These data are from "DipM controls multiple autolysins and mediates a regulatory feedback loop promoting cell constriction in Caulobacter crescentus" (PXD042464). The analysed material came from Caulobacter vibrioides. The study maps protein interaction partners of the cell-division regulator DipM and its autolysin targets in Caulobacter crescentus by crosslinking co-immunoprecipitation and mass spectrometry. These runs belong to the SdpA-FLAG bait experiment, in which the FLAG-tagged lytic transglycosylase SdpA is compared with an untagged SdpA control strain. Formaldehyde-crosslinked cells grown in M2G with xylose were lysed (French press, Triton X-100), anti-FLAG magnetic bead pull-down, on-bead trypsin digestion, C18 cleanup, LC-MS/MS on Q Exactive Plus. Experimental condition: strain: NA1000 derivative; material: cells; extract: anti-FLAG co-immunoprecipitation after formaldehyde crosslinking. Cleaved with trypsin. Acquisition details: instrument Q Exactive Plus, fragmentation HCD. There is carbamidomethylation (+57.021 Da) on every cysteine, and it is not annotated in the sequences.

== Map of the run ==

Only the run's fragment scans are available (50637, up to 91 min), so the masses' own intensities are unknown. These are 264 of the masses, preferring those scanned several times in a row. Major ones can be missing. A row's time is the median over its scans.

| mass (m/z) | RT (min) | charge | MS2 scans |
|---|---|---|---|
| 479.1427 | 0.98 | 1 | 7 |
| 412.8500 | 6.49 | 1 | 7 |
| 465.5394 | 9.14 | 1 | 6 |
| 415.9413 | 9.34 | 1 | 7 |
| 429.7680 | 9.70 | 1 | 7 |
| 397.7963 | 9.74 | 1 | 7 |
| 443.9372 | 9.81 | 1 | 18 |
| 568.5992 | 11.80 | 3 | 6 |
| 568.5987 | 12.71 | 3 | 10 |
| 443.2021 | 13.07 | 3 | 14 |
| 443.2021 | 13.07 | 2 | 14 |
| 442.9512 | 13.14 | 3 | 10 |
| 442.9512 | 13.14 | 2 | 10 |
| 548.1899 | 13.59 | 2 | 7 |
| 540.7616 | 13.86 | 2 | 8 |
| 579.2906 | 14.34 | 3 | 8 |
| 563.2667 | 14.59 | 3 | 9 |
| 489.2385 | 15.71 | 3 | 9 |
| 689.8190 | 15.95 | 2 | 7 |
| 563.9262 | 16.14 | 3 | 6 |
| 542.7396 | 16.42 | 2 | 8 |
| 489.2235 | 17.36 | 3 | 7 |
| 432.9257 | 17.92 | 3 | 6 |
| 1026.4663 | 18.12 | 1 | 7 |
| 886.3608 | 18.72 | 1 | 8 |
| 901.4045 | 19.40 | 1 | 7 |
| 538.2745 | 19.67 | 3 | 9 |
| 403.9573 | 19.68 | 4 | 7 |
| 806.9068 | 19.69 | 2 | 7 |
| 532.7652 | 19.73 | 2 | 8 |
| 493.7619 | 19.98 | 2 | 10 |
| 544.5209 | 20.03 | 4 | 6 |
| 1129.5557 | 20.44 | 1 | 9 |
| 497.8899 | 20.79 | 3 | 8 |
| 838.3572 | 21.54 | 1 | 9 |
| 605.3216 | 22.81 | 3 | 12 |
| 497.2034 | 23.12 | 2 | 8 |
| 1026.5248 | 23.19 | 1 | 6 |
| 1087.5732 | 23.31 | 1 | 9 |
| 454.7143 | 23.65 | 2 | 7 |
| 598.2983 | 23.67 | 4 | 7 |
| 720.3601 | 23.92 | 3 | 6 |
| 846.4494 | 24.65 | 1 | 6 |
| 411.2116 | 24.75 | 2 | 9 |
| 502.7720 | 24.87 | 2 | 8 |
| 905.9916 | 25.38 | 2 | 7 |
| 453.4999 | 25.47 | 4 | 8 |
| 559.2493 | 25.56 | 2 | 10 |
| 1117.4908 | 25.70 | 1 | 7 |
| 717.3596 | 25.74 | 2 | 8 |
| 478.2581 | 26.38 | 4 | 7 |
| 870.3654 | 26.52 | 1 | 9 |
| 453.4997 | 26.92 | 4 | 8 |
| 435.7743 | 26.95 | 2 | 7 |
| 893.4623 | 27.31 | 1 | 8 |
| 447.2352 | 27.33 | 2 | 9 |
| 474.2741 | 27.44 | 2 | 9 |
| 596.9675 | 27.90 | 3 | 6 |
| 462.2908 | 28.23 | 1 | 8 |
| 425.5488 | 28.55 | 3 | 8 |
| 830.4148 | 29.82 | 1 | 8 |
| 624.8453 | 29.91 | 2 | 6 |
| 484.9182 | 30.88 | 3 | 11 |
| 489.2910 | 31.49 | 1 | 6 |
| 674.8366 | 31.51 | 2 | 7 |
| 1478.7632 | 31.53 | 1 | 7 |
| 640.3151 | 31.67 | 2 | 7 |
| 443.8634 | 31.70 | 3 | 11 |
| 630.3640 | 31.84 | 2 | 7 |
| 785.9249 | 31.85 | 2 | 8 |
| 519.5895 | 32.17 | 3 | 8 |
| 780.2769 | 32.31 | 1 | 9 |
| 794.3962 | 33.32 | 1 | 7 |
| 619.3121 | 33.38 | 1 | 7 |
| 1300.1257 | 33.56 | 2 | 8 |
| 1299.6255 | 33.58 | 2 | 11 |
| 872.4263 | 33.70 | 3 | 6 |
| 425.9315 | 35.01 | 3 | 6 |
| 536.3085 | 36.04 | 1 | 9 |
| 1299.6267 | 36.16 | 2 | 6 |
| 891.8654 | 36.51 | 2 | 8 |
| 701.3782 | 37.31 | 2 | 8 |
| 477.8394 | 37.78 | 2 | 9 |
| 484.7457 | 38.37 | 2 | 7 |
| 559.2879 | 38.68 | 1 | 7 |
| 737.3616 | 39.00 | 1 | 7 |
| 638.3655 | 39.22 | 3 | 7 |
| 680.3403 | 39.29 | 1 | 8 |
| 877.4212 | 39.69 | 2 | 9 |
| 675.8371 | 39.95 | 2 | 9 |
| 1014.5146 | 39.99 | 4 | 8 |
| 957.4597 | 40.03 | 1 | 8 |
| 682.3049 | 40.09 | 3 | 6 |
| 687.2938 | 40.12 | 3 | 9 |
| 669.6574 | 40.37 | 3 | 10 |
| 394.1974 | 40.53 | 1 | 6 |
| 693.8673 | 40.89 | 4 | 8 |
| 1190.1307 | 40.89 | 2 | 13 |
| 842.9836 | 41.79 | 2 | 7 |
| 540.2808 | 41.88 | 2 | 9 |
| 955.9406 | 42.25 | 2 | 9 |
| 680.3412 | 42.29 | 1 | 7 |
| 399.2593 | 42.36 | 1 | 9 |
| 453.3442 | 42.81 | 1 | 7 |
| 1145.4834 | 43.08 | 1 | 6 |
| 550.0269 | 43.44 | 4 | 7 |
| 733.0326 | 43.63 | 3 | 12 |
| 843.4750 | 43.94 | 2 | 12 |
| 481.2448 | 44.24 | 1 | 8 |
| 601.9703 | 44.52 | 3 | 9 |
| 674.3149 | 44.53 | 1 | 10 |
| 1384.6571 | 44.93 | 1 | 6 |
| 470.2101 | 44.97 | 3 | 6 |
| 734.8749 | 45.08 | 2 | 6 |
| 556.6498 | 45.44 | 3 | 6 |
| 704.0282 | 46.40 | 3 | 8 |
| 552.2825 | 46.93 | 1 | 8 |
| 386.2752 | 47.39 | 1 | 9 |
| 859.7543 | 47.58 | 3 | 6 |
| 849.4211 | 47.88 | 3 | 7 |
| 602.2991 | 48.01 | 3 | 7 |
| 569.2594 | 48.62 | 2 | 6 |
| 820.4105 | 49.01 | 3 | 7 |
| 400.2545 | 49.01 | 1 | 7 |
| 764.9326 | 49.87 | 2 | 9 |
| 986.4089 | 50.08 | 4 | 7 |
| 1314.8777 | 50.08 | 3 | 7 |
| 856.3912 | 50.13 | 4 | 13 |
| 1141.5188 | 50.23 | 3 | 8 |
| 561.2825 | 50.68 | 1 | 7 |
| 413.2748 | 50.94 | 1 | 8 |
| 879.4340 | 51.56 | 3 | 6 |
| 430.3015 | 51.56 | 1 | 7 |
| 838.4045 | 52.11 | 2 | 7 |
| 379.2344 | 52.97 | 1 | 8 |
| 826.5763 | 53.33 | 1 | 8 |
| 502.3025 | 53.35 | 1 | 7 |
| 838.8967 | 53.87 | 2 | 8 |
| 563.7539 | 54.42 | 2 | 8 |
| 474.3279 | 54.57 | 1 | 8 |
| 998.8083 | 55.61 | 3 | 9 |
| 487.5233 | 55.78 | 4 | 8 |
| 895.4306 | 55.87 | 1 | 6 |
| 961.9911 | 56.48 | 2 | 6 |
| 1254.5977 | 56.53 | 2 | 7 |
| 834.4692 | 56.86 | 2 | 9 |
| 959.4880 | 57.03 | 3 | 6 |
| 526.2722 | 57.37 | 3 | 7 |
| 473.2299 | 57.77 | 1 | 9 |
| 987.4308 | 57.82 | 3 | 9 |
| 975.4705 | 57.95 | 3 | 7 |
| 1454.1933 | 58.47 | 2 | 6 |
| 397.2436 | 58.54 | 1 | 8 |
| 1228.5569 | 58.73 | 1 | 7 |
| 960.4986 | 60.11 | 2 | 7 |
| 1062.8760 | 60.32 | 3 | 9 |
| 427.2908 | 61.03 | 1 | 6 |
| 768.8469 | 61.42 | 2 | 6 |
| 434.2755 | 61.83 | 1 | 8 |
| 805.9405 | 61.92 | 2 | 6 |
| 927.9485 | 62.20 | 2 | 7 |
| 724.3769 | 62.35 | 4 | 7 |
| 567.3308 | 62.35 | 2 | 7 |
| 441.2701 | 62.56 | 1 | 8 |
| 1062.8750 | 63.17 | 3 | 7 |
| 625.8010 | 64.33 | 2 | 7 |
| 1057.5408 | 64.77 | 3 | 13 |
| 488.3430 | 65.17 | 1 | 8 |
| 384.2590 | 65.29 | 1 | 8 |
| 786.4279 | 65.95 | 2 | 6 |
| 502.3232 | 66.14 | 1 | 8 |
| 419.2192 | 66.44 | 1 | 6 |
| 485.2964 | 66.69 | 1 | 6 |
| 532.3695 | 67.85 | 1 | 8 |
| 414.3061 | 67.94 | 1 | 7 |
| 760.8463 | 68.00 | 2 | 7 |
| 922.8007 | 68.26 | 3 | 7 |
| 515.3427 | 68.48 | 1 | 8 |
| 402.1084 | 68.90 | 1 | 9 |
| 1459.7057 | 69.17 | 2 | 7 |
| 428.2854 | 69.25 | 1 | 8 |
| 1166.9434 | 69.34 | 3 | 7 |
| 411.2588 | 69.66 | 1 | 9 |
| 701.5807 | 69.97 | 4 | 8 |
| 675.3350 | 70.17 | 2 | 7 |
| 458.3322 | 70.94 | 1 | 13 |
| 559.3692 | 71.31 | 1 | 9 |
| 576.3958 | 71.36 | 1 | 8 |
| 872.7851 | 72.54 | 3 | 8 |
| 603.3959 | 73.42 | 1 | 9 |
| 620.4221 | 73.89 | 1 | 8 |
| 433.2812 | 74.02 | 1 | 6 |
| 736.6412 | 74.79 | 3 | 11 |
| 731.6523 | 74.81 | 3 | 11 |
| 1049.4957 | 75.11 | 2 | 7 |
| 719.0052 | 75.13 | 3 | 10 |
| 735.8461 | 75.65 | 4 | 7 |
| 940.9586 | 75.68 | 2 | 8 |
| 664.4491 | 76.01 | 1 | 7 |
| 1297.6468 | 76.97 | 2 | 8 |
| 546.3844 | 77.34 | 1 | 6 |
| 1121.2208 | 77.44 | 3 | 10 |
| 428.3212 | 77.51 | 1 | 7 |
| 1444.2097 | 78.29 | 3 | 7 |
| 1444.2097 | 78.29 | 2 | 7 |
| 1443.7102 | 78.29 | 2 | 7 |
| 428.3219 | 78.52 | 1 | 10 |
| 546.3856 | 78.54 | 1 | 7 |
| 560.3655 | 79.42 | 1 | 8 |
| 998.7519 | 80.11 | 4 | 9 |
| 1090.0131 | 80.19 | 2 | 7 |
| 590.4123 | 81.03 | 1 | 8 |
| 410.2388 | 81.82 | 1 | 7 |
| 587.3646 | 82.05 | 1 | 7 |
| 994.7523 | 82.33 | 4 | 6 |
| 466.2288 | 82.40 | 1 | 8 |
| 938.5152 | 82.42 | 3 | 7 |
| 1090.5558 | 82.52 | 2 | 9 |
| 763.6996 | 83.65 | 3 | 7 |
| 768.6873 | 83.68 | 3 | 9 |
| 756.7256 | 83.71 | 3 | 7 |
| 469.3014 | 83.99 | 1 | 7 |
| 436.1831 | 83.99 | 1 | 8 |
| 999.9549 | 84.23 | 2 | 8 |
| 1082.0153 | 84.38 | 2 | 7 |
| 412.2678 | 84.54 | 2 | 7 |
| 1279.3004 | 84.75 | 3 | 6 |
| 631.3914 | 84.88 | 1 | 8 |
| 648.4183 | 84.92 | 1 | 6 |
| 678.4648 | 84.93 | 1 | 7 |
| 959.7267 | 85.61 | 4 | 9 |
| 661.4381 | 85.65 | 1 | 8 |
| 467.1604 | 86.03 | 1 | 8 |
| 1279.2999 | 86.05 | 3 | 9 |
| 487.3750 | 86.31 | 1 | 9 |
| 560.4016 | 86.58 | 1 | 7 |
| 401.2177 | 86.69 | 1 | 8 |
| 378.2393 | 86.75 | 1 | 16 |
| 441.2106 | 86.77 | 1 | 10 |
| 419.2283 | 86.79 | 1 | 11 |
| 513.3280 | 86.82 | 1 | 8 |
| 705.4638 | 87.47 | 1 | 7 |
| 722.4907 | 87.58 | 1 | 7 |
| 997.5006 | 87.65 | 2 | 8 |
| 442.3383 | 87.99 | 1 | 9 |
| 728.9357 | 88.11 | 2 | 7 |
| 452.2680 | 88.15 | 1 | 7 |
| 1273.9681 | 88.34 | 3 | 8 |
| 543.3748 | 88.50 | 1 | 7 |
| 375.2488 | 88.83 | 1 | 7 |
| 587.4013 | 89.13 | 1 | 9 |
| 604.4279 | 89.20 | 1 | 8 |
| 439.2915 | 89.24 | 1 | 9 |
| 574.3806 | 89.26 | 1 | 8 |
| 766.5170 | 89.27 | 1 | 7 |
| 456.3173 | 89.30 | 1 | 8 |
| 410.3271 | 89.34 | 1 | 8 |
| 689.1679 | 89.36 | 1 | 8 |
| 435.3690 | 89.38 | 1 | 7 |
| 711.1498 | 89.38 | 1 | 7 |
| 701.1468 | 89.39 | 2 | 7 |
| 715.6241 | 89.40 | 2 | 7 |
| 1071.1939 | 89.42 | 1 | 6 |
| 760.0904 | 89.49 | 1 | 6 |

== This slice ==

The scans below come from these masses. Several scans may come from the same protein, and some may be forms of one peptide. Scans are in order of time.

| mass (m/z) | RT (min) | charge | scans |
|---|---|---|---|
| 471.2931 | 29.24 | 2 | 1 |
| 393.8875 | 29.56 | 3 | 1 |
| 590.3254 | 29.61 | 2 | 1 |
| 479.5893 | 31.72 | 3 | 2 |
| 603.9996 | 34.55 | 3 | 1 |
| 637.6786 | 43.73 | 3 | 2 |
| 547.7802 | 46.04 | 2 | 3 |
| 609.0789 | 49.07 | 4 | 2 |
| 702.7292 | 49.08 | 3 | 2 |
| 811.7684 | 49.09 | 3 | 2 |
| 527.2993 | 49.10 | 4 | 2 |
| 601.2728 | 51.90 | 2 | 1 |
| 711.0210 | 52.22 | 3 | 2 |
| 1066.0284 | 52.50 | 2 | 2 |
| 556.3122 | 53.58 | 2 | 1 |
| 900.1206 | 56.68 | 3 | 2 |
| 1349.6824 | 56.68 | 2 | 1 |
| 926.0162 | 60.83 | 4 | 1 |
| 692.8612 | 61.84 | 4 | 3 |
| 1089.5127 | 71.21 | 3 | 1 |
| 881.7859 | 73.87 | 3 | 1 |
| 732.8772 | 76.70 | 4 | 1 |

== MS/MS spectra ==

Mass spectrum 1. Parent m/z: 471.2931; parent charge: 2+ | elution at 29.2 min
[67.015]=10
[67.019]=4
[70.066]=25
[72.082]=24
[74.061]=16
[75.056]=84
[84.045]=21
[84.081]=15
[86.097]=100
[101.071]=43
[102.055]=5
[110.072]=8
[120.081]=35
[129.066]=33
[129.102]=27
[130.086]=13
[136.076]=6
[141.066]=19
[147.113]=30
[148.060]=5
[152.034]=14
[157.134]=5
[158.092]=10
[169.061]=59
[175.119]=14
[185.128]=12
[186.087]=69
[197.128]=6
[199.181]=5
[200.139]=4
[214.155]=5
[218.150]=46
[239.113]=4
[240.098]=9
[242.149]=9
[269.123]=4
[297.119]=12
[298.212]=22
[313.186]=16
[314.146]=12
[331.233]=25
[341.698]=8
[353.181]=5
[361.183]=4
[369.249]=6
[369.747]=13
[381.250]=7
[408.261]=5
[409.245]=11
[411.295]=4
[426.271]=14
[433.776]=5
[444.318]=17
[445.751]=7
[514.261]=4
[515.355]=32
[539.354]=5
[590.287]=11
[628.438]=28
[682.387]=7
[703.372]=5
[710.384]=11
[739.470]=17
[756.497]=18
Sequences that fit:
  GQQLALIAK | 0.99
Source protein: Parvulin-like PPIase (CC_1688, Q9A7N3)
Peak labels:
- y1, 147.11
- y2, 218.15
- y3, 331.23
- y4, 444.32
- y5, 515.36
- y6, 628.44
- y7, 756.50
- b2, 186.09
- b3, 314.15
- y1-H2O, 129.10
- y1-NH3, 130.09
- y2-H2O, 200.14
- y7-NH3, 739.47
- b2-NH3, 169.06
- b3-NH3, 297.12
- a2, 158.09
- internal-LA-CO, 157.13
- internal-LA, 185.13
- internal-QL-CO, 214.16
- internal-QL, 242.15
- internal-LAL, 298.21
- internal-QLA, 313.19
- internal-ALIA, 369.25
- internal-LALI, 411.30
- internal-QLAL, 426.27
- imm(Q-NH3), 84.05
- imm(K-NH3), 84.08
- imm(L/I), 86.10
- imm(Q), 101.07
Another precursor seems to contribute: LERDPVITQADR [z=3] - y1 175.12, y3 361.18, b4 514.26, y5 590.29, y6 703.37, b6 710.38

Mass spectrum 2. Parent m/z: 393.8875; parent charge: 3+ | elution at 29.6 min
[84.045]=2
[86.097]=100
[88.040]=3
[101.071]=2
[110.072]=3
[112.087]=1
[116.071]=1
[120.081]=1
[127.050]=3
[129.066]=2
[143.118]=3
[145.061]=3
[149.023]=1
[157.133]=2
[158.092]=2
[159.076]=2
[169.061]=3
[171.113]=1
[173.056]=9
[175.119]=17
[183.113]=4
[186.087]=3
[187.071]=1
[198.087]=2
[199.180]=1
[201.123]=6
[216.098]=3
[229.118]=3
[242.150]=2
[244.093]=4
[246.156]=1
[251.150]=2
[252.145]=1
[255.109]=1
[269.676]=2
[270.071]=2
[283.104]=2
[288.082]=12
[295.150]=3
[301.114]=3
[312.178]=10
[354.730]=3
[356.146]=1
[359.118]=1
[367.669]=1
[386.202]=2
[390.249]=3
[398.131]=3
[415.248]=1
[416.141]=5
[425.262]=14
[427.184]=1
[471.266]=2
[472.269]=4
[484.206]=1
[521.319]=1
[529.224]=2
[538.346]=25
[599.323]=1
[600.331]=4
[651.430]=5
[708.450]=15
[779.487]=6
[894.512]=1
Sequences that fit:
  IDGDAGILLHR | 0.99
Source protein: Citrate synthase (CCNA_01983, A0A0H3C985)
Peak labels:
- y1, 175.12
- y2, 312.18
- y3, 425.26
- y4, 538.35
- y4^2, 269.68
- y5, 651.43
- y6, 708.45
- y6^2, 354.73
- y7, 779.49
- y7^2, 390.25
- y8, 894.51
- b2, 229.12
- b6, 529.22
- y1-NH3, 158.09
- y2-NH3, 295.15
- y4-NH3, 521.32
- a2, 201.12
- internal-AG-CO, 101.07
- internal-AG, 129.07
- internal-GI-CO, 143.12
- internal-DG-CO, 145.06
- internal-DA-CO, 159.08
- internal-GI, 171.11
- internal-DG, 173.06
- internal-DA, 187.07
- internal-AGI, 242.15
- internal-GDA, 244.09
- internal-LH, 251.15
- internal-DGD, 288.08
- internal-GDAG, 301.11
- internal-DGDA, 359.12
- imm(L/I), 86.10
- imm(D), 88.04
- imm(H), 110.07
- imm(R-NH3), 112.09

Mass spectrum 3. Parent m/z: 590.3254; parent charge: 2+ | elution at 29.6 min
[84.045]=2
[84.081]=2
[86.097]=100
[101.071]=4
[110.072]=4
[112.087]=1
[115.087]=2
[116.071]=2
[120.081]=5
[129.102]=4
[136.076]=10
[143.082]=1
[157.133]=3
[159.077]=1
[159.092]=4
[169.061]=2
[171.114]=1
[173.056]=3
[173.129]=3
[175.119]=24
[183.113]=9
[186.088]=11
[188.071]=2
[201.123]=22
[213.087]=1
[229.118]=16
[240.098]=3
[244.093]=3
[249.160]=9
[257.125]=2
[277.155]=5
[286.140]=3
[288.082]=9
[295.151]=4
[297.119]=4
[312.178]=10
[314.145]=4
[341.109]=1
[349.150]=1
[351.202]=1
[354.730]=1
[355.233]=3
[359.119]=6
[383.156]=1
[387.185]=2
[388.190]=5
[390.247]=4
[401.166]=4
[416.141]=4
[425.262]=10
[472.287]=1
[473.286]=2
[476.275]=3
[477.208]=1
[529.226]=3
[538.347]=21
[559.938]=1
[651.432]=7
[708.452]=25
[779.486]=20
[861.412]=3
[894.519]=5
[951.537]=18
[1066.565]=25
Same neutral mass as scan 2, at another charge and at about the same time. The peaks in common include scan 2's y3, y4, y5, y6, y6^2, y7, y7^2 and y8.
Sequences that fit:
  IDGDAGILLHR | 0.99
Source protein: Citrate synthase (CCNA_01983, A0A0H3C985)
Peak labels:
- y1, 175.12
- y2, 312.18
- y3, 425.26
- y4, 538.35
- y5, 651.43
- y6, 708.45
- y6^2, 354.73
- y7, 779.49
- y7^2, 390.25
- y8, 894.52
- y9, 951.54
- y9^2, 476.28
- y10, 1066.57
- b2, 229.12
- b3, 286.14
- b4, 401.17
- b6, 529.23
- y2-NH3, 295.15
- b4-H2O, 383.16
- a2, 201.12
- internal-GI, 171.11
- internal-DG, 173.06
- internal-GDA, 244.09
- internal-DGD, 288.08
- internal-AGIL, 355.23
- internal-DGDA, 359.12
- imm(L/I), 86.10
- imm(H), 110.07
- imm(R-NH3), 112.09

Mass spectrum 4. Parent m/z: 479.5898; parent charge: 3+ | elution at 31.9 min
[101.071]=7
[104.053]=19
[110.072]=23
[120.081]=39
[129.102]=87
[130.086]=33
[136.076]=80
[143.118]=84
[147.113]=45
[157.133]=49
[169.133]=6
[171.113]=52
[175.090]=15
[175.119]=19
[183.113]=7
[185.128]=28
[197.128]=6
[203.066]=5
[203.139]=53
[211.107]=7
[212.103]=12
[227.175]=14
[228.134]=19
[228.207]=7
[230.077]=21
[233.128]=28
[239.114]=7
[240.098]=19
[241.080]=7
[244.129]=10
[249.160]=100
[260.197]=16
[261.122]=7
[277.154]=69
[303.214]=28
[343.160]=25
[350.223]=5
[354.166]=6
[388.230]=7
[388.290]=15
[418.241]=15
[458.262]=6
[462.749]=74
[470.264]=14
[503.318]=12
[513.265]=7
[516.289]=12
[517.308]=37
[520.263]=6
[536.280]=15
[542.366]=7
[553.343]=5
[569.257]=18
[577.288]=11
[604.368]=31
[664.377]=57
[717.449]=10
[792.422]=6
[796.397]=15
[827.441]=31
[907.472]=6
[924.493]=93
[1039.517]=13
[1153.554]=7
Sequences that fit:
  VALNDPYFVDRK | 0.99
Source protein: Citrate synthase (CCNA_01983, A0A0H3C985)
Peak labels:
- y1, 147.11
- y2, 303.21
- y3, 418.24
- y4, 517.31
- y5, 664.38
- y6, 827.44
- y7, 924.49
- y7^2, 462.75
- y8, 1039.52
- y8^2, 520.26
- y9, 1153.55
- y9^2, 577.29
- b2, 171.11
- b5, 513.27
- y1-H2O, 129.10
- y1-NH3, 130.09
- y7-NH3, 907.47
- a2, 143.12
- internal-AL-CO, 157.13
- internal-AL, 185.13
- internal-LN, 228.13
- internal-ND, 230.08
- internal-PY-CO, 233.13
- internal-PY, 261.12
- internal-LND, 343.16
- imm(F), 120.08
- imm(Y), 136.08

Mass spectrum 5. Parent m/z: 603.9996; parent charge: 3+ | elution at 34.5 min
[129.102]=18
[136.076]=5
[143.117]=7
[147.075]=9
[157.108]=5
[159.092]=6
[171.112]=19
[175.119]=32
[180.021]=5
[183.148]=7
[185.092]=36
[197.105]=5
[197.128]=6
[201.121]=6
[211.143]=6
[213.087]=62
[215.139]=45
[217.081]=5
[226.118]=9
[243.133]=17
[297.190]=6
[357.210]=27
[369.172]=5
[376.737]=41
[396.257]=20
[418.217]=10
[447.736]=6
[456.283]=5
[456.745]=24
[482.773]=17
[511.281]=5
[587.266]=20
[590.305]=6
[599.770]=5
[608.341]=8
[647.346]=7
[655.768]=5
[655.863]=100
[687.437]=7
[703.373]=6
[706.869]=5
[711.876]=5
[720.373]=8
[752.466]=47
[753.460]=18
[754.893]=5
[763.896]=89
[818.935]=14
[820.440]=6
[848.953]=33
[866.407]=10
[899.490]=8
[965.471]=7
Sequences that fit:
  LGISEPTLAQATEARPR | 0.90
Source protein: Tryptophan halogenase (CCNA_02897, A0A0H3CDD3)
Peak labels:
- y1, 175.12
- y12^2, 655.86
- y13^2, 720.37
- y14^2, 763.90
- y15^2, 820.44
- y16^2, 848.95
- b2, 171.11
- y1-H2O, 157.11
- y12-NH3^2, 647.35
- y13-NH3^2, 711.88
- y14-H2O^2, 754.89
- a2, 143.12

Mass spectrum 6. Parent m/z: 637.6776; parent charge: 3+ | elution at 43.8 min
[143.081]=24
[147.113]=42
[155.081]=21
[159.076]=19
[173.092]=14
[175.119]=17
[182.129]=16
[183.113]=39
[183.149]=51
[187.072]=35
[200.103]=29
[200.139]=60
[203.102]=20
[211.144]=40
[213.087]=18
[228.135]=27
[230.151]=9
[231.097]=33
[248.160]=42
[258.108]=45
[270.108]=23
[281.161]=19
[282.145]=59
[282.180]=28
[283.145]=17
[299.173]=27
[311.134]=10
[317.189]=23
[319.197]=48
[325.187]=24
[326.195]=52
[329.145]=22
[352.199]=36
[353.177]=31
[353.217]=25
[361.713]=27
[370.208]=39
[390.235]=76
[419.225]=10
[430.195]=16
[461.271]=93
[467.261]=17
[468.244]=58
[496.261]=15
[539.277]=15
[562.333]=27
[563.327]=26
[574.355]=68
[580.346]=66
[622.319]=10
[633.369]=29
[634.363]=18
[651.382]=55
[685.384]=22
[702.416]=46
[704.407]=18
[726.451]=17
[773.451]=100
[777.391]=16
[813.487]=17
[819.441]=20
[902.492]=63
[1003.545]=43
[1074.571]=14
Sequences that fit:
  QVAAPLAADATEAQIAAATK | 0.99
Source protein: Parvulin-like PPIase (CC_1688, Q9A7N3)
Peak labels:
- y1, 147.11
- y2, 248.16
- y3, 319.20
- y4, 390.24
- y5, 461.27
- y6, 574.36
- y7, 702.42
- y8, 773.45
- y9, 902.49
- y10, 1003.55
- y11, 1074.57
- b2, 228.14
- b3, 299.17
- b4, 370.21
- b5, 467.26
- b6, 580.35
- b7, 651.38
- y2-H2O, 230.15
- y7-NH3, 685.38
- y13-NH3^2, 622.32
- b3-H2O, 281.16
- b3-NH3, 282.15
- b4-H2O, 352.20
- b6-H2O, 562.33
- b7-H2O, 633.37
- b8-H2O, 704.41
- b9-H2O, 819.44
- a2, 200.14
- internal-AA, 143.08
- internal-AT-H2O, 155.08
- internal-AD-CO, 159.08
- internal-AT, 173.09
- internal-PL-CO, 183.15
- internal-AD, 187.07
- internal-AQ, 200.10
- internal-TE-CO, 203.10
- internal-PL, 211.14
- internal-TE-H2O, 213.09
- internal-TE, 231.10
- internal-AAD, 258.11
- internal-APL, 282.18
- internal-EAQ-H2O, 311.13
- internal-EAQ, 329.15
- internal-AAPL, 353.22
- internal-TEAQ, 430.20
- internal-PLAAD, 468.24

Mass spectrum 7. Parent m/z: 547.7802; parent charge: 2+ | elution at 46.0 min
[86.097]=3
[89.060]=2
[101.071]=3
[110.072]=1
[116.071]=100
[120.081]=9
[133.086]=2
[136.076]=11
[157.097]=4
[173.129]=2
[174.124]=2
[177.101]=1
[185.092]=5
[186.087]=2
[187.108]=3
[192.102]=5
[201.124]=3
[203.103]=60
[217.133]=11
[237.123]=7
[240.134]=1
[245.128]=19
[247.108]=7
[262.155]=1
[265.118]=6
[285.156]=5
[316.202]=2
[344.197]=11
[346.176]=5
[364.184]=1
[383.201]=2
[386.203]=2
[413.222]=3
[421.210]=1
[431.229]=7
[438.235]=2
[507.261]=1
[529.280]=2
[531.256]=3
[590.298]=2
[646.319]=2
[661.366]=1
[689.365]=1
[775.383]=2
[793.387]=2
Sequences that fit:
  YTVGQPFVSP | 0.99
Source protein: Citrate synthase (CCNA_01983, A0A0H3C985)
Peak labels:
- y1, 116.07
- y2, 203.10
- b2, 265.12
- b3, 364.18
- b4, 421.21
- b6, 646.32
- b7, 793.39
- y2-H2O, 185.09
- y4-H2O, 431.23
- b2-H2O, 247.11
- b3-H2O, 346.18
- b5-H2O, 531.26
- b7-H2O, 775.38
- a2, 237.12
- internal-VG, 157.10
- internal-TV-CO, 173.13
- internal-GQ, 186.09
- internal-VS, 187.11
- internal-TV, 201.12
- internal-PF-CO, 217.13
- internal-PF, 245.13
- internal-VGQ, 285.16
- internal-PFV, 344.20
- internal-TVGQ, 386.20
- imm(Q), 101.07
- imm(F), 120.08
- imm(Y), 136.08

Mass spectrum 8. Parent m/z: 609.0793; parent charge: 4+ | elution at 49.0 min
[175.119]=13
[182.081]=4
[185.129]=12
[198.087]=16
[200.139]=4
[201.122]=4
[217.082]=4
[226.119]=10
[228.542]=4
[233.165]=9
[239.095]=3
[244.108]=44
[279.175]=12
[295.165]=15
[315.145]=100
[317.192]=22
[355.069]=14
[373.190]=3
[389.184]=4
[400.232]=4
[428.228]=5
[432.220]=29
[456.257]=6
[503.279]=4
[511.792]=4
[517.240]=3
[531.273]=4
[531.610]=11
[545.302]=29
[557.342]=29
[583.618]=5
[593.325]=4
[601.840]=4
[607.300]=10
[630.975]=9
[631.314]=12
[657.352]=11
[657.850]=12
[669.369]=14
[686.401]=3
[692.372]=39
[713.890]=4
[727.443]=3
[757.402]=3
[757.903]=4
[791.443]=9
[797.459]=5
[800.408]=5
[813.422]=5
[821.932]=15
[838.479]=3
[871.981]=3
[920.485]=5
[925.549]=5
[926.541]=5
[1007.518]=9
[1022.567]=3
Sequences that fit:
  RLADAAAKPQYQISEVFLDAAR | 0.99
Source protein: Parvulin-like PPIase (CC_1688, Q9A7N3)
Peak labels:
- y1, 175.12
- y3, 317.19
- y4, 432.22
- y5, 545.30
- y6, 692.37
- y7, 791.44
- y8, 920.49
- y9, 1007.52
- b4, 456.26
- b7, 669.37
- b8, 797.46
- b10, 1022.57
- b10^2, 511.79
- b11^2, 593.33
- b12^2, 657.35
- b13^2, 713.89
- b14^2, 757.40
- b15^2, 821.93
- b10-NH3^2, 503.28
- b15-NH3^2, 813.42
- internal-PQY, 389.18
- internal-PQYQ, 517.24
- b12^2+i, 657.85
- b14^2+i, 757.90

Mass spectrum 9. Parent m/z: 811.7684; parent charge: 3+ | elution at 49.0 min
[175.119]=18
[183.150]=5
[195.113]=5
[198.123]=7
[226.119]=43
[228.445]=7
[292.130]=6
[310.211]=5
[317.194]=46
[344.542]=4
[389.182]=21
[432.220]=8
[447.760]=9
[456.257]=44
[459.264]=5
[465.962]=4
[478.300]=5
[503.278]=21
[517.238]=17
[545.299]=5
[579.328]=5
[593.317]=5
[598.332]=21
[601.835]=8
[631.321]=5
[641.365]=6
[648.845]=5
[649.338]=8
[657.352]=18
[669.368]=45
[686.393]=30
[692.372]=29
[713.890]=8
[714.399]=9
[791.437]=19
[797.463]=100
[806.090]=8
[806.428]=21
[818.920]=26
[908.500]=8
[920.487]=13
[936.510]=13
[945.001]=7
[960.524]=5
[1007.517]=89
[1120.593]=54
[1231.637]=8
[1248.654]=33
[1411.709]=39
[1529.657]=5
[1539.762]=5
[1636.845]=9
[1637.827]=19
The same neutral mass as scan 8, at another charge and at about the same time. The peaks in common include that scan's y1, y3, y4, y5, y6, y7, y8 and y9.
Sequences that fit:
  RLADAAAKPQYQISEVFLDAAR | 0.99
Source protein: Parvulin-like PPIase (CC_1688, Q9A7N3)
Peak labels:
- y1, 175.12
- y3, 317.19
- y4, 432.22
- y5, 545.30
- y6, 692.37
- y7, 791.44
- y8, 920.49
- y9, 1007.52
- y10, 1120.59
- y11, 1248.65
- y12, 1411.71
- y13, 1539.76
- y14, 1636.85
- y14^2, 818.92
- b4, 456.26
- b6, 598.33
- b7, 669.37
- b8, 797.46
- b9^2, 447.76
- b11^2, 593.32
- b12^2, 657.35
- b13^2, 713.89
- b17^2, 945.00
- y11-NH3, 1231.64
- b10-NH3^2, 503.28
- b12-NH3^2, 648.85
- precursor-NH3^3, 806.09
- internal-PQ-CO, 198.12
- internal-PQ, 226.12
- internal-QY, 292.13
- internal-PQY, 389.18
- internal-PQYQ, 517.24
- precursor-NH3^3+i, 806.43

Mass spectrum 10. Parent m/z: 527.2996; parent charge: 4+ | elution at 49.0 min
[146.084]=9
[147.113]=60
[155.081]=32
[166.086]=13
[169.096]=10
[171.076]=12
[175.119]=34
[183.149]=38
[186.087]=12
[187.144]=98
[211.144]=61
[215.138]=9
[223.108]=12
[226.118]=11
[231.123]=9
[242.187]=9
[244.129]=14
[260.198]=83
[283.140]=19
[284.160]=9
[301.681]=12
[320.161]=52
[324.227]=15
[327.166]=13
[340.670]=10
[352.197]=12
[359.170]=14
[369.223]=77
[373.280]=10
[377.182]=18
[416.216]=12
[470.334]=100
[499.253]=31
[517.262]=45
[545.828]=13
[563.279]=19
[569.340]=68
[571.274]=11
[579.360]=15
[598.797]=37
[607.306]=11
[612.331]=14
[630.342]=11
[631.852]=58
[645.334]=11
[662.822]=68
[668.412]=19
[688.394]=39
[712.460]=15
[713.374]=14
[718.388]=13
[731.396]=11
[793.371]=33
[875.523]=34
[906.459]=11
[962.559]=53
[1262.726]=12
Sequences that fit:
  TDKATLTIGDKSYELPILK | 0.99
Source protein: Citrate synthase (CCNA_01983, A0A0H3C985)
Peak labels:
- y1, 147.11
- y2, 260.20
- y3, 373.28
- y3^2, 187.14
- y4, 470.33
- y6, 712.46
- y7, 875.52
- y8, 962.56
- y9^2, 545.83
- y11^2, 631.85
- y12^2, 688.39
- b4, 416.22
- b5, 517.26
- b6, 630.34
- b7, 731.40
- y2-H2O, 242.19
- b3-H2O, 327.17
- b5-H2O, 499.25
- b6-H2O, 612.33
- b7-H2O, 713.37
- internal-LP-CO, 183.15
- internal-LP, 211.14
- internal-TL, 215.14
- internal-DK, 244.13
- internal-LPI, 324.23

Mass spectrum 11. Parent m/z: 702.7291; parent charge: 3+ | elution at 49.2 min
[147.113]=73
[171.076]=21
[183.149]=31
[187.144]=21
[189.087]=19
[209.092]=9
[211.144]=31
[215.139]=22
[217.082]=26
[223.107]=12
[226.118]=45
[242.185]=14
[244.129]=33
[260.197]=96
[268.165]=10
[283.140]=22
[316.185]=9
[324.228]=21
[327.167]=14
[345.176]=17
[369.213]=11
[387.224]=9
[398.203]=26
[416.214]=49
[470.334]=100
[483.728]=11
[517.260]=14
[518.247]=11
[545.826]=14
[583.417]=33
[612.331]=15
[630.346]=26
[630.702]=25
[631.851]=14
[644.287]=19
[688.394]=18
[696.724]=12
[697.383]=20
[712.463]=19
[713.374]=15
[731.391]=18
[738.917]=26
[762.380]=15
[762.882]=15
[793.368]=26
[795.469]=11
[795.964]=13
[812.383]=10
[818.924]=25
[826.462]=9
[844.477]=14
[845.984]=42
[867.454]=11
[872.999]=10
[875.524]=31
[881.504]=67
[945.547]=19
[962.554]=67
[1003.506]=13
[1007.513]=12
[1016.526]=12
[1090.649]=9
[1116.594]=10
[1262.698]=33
Same neutral mass as scan 10, in a different charge state and at about the same time. Recurring here: scan 10's y3^2, y4, y6, y7, y8, y9^2, y11^2 and y12^2.
Sequences that fit:
  TDKATLTIGDKSYELPILK | 0.99
Source protein: Citrate synthase (CCNA_01983, A0A0H3C985)
Peak labels:
- y1, 147.11
- y2, 260.20
- y3^2, 187.14
- y4, 470.33
- y5, 583.42
- y6, 712.46
- y7, 875.52
- y8, 962.55
- y9, 1090.65
- y9^2, 545.83
- y11, 1262.70
- y11^2, 631.85
- y12^2, 688.39
- y13^2, 738.92
- y15^2, 845.98
- y16^2, 881.50
- y17^2, 945.55
- y17^3, 630.70
- b2, 217.08
- b3, 345.18
- b4, 416.21
- b5, 517.26
- b6, 630.35
- b7, 731.39
- b8, 844.48
- b10, 1016.53
- b14^2, 762.38
- b15^2, 818.92
- b16^2, 867.45
- y2-H2O, 242.19
- b3-H2O, 327.17
- b4-H2O, 398.20
- b6-H2O, 612.33
- b8-H2O, 826.46
- a2, 189.09
- precursor-H2O^3, 696.72
- internal-LP-CO, 183.15
- internal-LP, 211.14
- internal-TL, 215.14
- internal-DK, 244.13
- internal-TLT, 316.19
- internal-LPI, 324.23
- internal-ATLT, 387.22
- b14^2+i, 762.88

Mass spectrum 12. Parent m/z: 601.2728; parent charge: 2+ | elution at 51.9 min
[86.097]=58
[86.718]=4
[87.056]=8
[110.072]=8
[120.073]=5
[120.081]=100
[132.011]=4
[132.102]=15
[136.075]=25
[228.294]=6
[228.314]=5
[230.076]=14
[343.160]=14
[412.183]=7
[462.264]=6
Sequences that fit:
  NDLSYSENFL | 0.55
Source protein: Citrate synthase (CCNA_01983, A0A0H3C985), if the peptide is right
Peak labels:
- y1, 132.10
- b2, 230.08
- b3, 343.16
- b4-H2O, 412.18
- a1, 87.06
- imm(L/I), 86.10
- imm(F), 120.08
- imm(Y), 136.08

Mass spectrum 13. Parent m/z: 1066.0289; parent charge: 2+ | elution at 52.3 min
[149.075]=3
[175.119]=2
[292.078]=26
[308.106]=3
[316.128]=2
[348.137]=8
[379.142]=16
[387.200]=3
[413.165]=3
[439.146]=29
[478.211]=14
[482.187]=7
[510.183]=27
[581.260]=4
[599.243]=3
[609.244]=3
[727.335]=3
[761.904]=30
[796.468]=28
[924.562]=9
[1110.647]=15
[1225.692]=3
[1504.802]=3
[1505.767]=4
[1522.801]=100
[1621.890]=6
Sequences that fit:
  MCFAVPAEDWKPNPVLTR | 0.99
Source protein: Citrate synthase (CCNA_01983, A0A0H3C985)
Peak labels:
- y1, 175.12
- y7, 796.47
- y8, 924.56
- y9, 1110.65
- y13, 1522.80
- y13^2, 761.90
- b2, 292.08
- b3, 439.15
- b4, 510.18
- y13-H2O, 1504.80
- y13-NH3, 1505.77
- a4, 482.19
- internal-CF, 308.11
- internal-CFA, 379.14
- internal-PAED, 413.17
- internal-CFAV, 478.21
- internal-PAEDW, 599.24

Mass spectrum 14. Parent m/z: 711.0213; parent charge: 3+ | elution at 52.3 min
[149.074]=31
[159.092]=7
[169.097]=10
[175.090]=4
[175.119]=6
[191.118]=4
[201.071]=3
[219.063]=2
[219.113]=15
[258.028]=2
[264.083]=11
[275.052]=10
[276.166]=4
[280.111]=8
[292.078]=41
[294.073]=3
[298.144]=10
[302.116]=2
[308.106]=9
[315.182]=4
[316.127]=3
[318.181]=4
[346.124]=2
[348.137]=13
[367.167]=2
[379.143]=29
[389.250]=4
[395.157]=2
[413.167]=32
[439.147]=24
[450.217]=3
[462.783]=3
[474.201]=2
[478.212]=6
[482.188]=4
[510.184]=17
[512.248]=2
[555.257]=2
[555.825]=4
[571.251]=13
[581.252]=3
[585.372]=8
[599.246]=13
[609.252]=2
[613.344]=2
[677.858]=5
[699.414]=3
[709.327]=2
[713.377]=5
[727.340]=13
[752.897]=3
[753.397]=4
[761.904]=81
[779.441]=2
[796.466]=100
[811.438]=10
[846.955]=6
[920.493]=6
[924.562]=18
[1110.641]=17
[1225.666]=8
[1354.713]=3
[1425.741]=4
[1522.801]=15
Same neutral mass as scan 13, in a different charge state and at about the same time. Shared peaks include that scan's b3, b4, y1, y7, y8, y9, y13 and y13^2.
Sequences that fit:
  MCFAVPAEDWKPNPVLTR | 0.99
Source protein: Citrate synthase (CCNA_01983, A0A0H3C985)
Peak labels:
- y1, 175.12
- y2, 276.17
- y3, 389.25
- y5, 585.37
- y6, 699.41
- y7, 796.47
- y8, 924.56
- y8^2, 462.78
- y9, 1110.64
- y9^2, 555.83
- y10, 1225.67
- y10^2, 613.34
- y11, 1354.71
- y11^2, 677.86
- y12, 1425.74
- y12^2, 713.38
- y13, 1522.80
- y13^2, 761.90
- y14^2, 811.44
- y15^2, 846.96
- y16^2, 920.49
- b2, 292.08
- b3, 439.15
- b4, 510.18
- b5, 609.25
- y7-NH3, 779.44
- y13-H2O^2, 752.90
- y13-NH3^2, 753.40
- a2, 264.08
- a4, 482.19
- internal-PA, 169.10
- internal-FA-CO, 191.12
- internal-FA, 219.11
- internal-CF-CO, 280.11
- internal-DW, 302.12
- internal-CF, 308.11
- internal-WK, 315.18
- internal-FAV, 318.18
- internal-CFA, 379.14
- internal-PAED, 413.17
- internal-CFAV, 478.21
- internal-PAEDW, 599.25
- internal-PAEDWK, 727.34
- imm(W), 159.09

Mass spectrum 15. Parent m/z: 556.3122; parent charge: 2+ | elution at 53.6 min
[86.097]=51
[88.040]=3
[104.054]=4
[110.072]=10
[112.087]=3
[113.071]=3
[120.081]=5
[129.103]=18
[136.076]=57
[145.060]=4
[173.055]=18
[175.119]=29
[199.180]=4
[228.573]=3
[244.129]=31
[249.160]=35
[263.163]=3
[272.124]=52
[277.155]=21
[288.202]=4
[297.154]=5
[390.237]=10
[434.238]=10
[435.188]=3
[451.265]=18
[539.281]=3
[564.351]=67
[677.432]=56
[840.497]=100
Sequences that fit:
  DGVYIIYLR | 0.99
Source protein: Parvulin-like PPIase (CC_1688, Q9A7N3)
Peak labels:
- y1, 175.12
- y2, 288.20
- y3, 451.27
- y4, 564.35
- y5, 677.43
- y6, 840.50
- b2, 173.06
- b3, 272.12
- b4, 435.19
- y3-NH3, 434.24
- a1, 88.04
- a2, 145.06
- a3, 244.13
- internal-YI-CO, 249.16
- internal-YI, 277.16
- internal-YII, 390.24
- imm(L/I), 86.10
- imm(R-NH3), 112.09
- imm(Y), 136.08

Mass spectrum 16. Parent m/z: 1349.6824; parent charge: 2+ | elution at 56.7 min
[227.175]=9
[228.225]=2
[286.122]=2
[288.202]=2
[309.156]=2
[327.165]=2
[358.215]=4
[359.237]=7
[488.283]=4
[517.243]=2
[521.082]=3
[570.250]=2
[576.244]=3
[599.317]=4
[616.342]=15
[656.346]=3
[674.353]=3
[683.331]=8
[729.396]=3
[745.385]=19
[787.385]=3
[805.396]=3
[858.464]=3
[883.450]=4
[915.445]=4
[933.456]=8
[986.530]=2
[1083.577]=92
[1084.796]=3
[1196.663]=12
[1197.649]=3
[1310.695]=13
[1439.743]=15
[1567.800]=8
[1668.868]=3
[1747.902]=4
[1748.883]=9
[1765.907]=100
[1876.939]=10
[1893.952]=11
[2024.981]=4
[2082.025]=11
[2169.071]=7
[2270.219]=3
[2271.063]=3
Sequences that fit:
  LLMATSGMQPTQENLPQIEQEALR | 0.99
Source protein: Parvulin-like PPIase (CC_1688, Q9A7N3)
Peak labels:
- y2, 288.20
- y3, 359.24
- y4, 488.28
- y5, 616.34
- y6, 745.39
- y7, 858.46
- y8, 986.53
- y9, 1083.58
- y10, 1196.66
- y11, 1310.70
- y12, 1439.74
- y13, 1567.80
- y14, 1668.87
- y15, 1765.91
- y15^2, 883.45
- y16, 1893.95
- y17, 2024.98
- y18, 2082.03
- y19, 2169.07
- b2, 227.18
- b3, 358.22
- b7, 674.35
- b8, 805.40
- b9, 933.46
- y15-H2O, 1747.90
- y15-NH3, 1748.88
- y16-NH3, 1876.94
- b6-H2O, 599.32
- b7-H2O, 656.35
- b8-H2O, 787.39
- b9-H2O, 915.45
- internal-QPT-H2O, 309.16
- internal-QPT, 327.17
- internal-PTQEN, 570.25
- internal-PTQENL, 683.33

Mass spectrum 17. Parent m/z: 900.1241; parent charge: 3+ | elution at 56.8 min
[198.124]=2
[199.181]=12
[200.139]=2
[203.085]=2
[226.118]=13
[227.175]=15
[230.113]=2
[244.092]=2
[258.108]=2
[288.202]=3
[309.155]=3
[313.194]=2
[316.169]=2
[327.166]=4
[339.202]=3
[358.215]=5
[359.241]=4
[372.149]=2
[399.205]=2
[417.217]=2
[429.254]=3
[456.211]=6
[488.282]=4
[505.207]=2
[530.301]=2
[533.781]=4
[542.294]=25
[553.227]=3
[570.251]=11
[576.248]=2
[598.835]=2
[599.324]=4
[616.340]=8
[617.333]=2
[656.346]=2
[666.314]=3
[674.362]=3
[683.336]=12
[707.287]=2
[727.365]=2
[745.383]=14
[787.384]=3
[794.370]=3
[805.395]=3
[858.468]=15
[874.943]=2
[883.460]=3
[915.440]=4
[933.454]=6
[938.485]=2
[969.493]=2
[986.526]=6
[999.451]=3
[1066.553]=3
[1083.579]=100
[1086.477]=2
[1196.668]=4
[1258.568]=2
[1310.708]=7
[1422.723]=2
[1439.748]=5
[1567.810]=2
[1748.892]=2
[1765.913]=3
Same neutral mass as scan 16, in a different charge state and at about the same time. The peaks in common include scan 16's y8, y9, y10, y11, y12, y13, y15 and y15^2.
Sequences that fit:
  LLMATSGMQPTQENLPQIEQEALR | 0.99
Source protein: Parvulin-like PPIase (CC_1688, Q9A7N3)
Peak labels:
- y2, 288.20
- y3, 359.24
- y4, 488.28
- y5, 616.34
- y6, 745.38
- y7, 858.47
- y8, 986.53
- y9, 1083.58
- y9^2, 542.29
- y10, 1196.67
- y10^2, 598.84
- y11, 1310.71
- y12, 1439.75
- y13, 1567.81
- y15, 1765.91
- y15^2, 883.46
- b2, 227.18
- b3, 358.22
- b4, 429.25
- b5, 530.30
- b6, 617.33
- b7, 674.36
- b8, 805.40
- b9, 933.45
- y6-H2O, 727.37
- y8-NH3, 969.49
- y9-NH3, 1066.55
- y9-NH3^2, 533.78
- y12-NH3, 1422.72
- y15-NH3, 1748.89
- y15-NH3^2, 874.94
- y16-H2O^2, 938.49
- b6-H2O, 599.32
- b7-H2O, 656.35
- b8-H2O, 787.38
- b9-H2O, 915.44
- a2, 199.18
- internal-QP-CO, 198.12
- internal-MA, 203.09
- internal-QP, 226.12
- internal-TQ, 230.11
- internal-EN, 244.09
- internal-QE, 258.11
- internal-QPT-H2O, 309.16
- internal-LMA, 316.17
- internal-QPT, 327.17
- internal-LPQ, 339.20
- internal-QEN, 372.15
- internal-LMAT, 417.22
- internal-PTQE, 456.21
- internal-PTQEN, 570.25
- internal-PTQENL, 683.34

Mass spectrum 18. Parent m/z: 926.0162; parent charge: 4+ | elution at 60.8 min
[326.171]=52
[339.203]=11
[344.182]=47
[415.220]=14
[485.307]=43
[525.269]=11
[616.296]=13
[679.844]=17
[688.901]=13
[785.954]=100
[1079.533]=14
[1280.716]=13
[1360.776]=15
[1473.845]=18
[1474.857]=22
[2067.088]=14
Sequences that fit:
  LTELAADPAVAVTLAHSSKPASPPPPLTPAIMAPIQK | 0.60
Source protein: N-acyl-L-amino acid amidohydrolase (CCNA_03347, A0A0H3CEN1), if the peptide is right
Peak labels:
- y4, 485.31
- y13^2, 688.90
- y14, 1473.85
- y15^2, 785.95
- b3, 344.18
- b3-H2O, 326.17
- internal-PIQ, 339.20
- internal-TELA, 415.22
- y14+i, 1474.86

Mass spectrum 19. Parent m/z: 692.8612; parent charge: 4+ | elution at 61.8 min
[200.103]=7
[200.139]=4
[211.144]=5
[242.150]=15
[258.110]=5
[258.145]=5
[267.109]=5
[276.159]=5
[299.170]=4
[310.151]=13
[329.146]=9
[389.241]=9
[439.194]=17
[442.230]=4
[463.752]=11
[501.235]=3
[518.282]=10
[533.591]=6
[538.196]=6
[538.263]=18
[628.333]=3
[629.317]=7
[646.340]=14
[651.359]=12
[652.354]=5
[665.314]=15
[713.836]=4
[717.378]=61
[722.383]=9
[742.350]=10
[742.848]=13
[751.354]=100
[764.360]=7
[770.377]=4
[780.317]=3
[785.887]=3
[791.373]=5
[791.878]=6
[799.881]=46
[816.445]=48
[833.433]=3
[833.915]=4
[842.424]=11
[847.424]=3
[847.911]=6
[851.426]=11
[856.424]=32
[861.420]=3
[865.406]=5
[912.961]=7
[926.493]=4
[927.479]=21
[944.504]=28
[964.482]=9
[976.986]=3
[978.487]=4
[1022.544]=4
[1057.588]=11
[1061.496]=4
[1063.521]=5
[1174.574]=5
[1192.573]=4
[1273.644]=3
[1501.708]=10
Sequences that fit:
  TAHEVLAELGHNNDPLLQVAQELEK | 0.99
Source protein: Citrate synthase (CCNA_01983, A0A0H3C985)
Peak labels:
- y3, 389.24
- y4, 518.28
- y5, 646.34
- y6, 717.38
- y7, 816.45
- y8, 944.50
- y9, 1057.59
- b3, 310.15
- b4, 439.19
- b5, 538.26
- b7, 722.38
- b8, 851.43
- b14, 1501.71
- b14^2, 751.35
- b14^3, 501.24
- b15^2, 799.88
- b15^3, 533.59
- b16^2, 856.42
- b17^2, 912.96
- b18^2, 976.99
- y2-H2O, 258.15
- y5-H2O, 628.33
- y5-NH3, 629.32
- y8-H2O, 926.49
- y8-NH3, 927.48
- y8-H2O^2, 463.75
- b14-H2O^2, 742.35
- b14-NH3^2, 742.85
- b15-NH3^2, 791.37
- b16-H2O^2, 847.42
- b16-NH3^2, 847.91
- internal-AQ, 200.10
- internal-PL, 211.14
- internal-LQ, 242.15
- internal-QE, 258.11
- internal-HE, 267.11
- internal-QVA, 299.17
- internal-AQE, 329.15
- internal-AQEL, 442.23
- b15-NH3^2+i, 791.88

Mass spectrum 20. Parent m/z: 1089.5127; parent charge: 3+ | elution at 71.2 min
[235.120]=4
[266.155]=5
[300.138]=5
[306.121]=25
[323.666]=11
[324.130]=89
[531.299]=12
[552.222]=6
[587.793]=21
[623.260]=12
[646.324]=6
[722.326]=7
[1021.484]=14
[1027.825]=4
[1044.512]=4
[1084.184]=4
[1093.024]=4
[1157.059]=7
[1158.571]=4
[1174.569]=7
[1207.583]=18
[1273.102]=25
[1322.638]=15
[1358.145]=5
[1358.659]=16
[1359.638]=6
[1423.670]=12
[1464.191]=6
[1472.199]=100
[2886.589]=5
Sequences that fit:
  DAHPMAVMTGAVGALSAFYSDSINVDDARER | 0.90
Source protein: Citrate synthase (CCNA_01983, A0A0H3C985)
Peak labels:
- y4, 531.30
- y4^2, 266.16
- y5, 646.32
- y5^2, 323.67
- y10, 1174.57
- y10^2, 587.79
- y20^2, 1093.02
- y22^2, 1157.06
- y23^2, 1207.58
- y24^2, 1273.10
- y25^2, 1322.64
- y26^2, 1358.15
- y27^2, 1423.67
- y28^2, 1472.20
- b3, 324.13
- b5, 552.22
- b6, 623.26
- b7, 722.33
- b3-H2O, 306.12
- internal-HP, 235.12
- internal-PMA, 300.14

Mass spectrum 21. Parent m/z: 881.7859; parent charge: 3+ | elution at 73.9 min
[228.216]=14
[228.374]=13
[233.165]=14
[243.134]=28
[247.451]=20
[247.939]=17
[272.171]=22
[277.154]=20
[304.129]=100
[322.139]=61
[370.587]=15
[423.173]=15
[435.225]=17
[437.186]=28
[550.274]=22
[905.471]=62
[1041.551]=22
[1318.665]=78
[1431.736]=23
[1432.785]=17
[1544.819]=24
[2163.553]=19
Sequences that fit:
  SSFLEVCYLLLNGELPKADEFAK | 0.90
Source protein: Citrate synthase (CCNA_01983, A0A0H3C985)
Peak labels:
- y8, 905.47
- y12, 1318.67
- y13, 1431.74
- y14, 1544.82
- b3, 322.14
- b4, 435.23
- b3-H2O, 304.13
- internal-LE, 243.13
- internal-YL, 277.15
- internal-CYL, 437.19

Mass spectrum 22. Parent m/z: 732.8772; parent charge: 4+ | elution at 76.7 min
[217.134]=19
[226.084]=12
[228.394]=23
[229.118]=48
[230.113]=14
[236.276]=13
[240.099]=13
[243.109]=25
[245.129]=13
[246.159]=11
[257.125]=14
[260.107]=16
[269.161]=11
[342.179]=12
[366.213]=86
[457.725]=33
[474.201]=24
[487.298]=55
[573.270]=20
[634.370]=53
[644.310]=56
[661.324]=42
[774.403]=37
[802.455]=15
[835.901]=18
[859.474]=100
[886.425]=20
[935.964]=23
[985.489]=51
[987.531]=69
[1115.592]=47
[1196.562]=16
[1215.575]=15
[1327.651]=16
Sequences that fit:
  VGGMEVAVNGATQLINQMQQGAPFAAVAR | 0.90
Source protein: Parvulin-like PPIase (CC_1688, Q9A7N3)
Peak labels:
- y2, 246.16
- y5, 487.30
- y6, 634.37
- y7^2, 366.21
- y8, 802.46
- y9, 859.47
- y10, 987.53
- y11, 1115.59
- b5, 474.20
- b6, 573.27
- b7, 644.31
- b11, 985.49
- b14, 1327.65
- b13-H2O, 1196.56
- internal-PF-CO, 217.13
- internal-EV, 229.12
- internal-TQ, 230.11
- internal-NQ, 243.11
- internal-PF, 245.13
- internal-QQ, 257.13
- internal-QM, 260.11
- internal-AVNG, 342.18

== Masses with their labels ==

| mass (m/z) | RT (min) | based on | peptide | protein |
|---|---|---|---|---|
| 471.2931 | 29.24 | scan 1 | GQQLALIAK | Parvulin-like PPIase (Q9A7N3) |
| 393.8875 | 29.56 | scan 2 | IDGDAGILLHR | Citrate synthase (A0A0H3C985) |
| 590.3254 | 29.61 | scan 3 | IDGDAGILLHR | Citrate synthase (A0A0H3C985) |
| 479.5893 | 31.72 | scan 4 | VALNDPYFVDRK | Citrate synthase (A0A0H3C985) |
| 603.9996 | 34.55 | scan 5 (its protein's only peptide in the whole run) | LGISEPTLAQATEARPR | Tryptophan halogenase (A0A0H3CDD3) (rests on one peptide) |
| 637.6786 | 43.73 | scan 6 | QVAAPLAADATEAQIAAATK | Parvulin-like PPIase (Q9A7N3) |
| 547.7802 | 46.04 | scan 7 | YTVGQPFVSP | Citrate synthase (A0A0H3C985) |
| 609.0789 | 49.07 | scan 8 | RLADAAAKPQYQISEVFLDAAR | Parvulin-like PPIase (Q9A7N3) |
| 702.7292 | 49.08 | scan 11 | TDKATLTIGDKSYELPILK | Citrate synthase (A0A0H3C985) |
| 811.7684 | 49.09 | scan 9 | RLADAAAKPQYQISEVFLDAAR | Parvulin-like PPIase (Q9A7N3) |
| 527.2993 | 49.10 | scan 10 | TDKATLTIGDKSYELPILK | Citrate synthase (A0A0H3C985) |
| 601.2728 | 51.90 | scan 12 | NDLSYSENFL (uncertain) | Citrate synthase (A0A0H3C985), if the peptide is right |
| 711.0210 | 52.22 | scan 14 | MCFAVPAEDWKPNPVLTR | Citrate synthase (A0A0H3C985) |
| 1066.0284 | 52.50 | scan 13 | MCFAVPAEDWKPNPVLTR | Citrate synthase (A0A0H3C985) |
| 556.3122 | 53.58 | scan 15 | DGVYIIYLR | Parvulin-like PPIase (Q9A7N3) |
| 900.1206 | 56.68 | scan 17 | LLMATSGMQPTQENLPQIEQEALR | Parvulin-like PPIase (Q9A7N3) |
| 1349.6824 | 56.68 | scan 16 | LLMATSGMQPTQENLPQIEQEALR | Parvulin-like PPIase (Q9A7N3) |
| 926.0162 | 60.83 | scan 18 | LTELAADPAVAVTLAHSSKPASPPPPLTPAIMAPIQK (uncertain) | N-acyl-L-amino acid amidohydrolase (A0A0H3CEN1), if the peptide is right |
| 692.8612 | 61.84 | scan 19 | TAHEVLAELGHNNDPLLQVAQELEK | Citrate synthase (A0A0H3C985) |
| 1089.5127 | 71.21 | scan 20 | DAHPMAVMTGAVGALSAFYSDSINVDDARER | Citrate synthase (A0A0H3C985) |
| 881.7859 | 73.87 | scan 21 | SSFLEVCYLLLNGELPKADEFAK | Citrate synthase (A0A0H3C985) |
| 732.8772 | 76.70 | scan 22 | VGGMEVAVNGATQLINQMQQGAPFAAVAR | Parvulin-like PPIase (Q9A7N3) |

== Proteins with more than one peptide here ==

- Scans 1, 6, 8, 9, 15, 16, 17 and 22: 6 peptides of Parvulin-like PPIase (CC_1688, Q9A7N3). These scans cover residues 129-152, 249-299, 345-353, 368-387 and 478-486 of its 501 residues.
- Scans 2, 3, 4, 7, 10, 11, 13, 14, 19, 20 and 21: 8 peptides of Citrate synthase (CCNA_01983, A0A0H3C985). These scans cover residues 2-20, 59-69, 80-102, 127-157, 178-187, 200-217 and 319-355 of its 426 residues. Scan 12 may belong here too.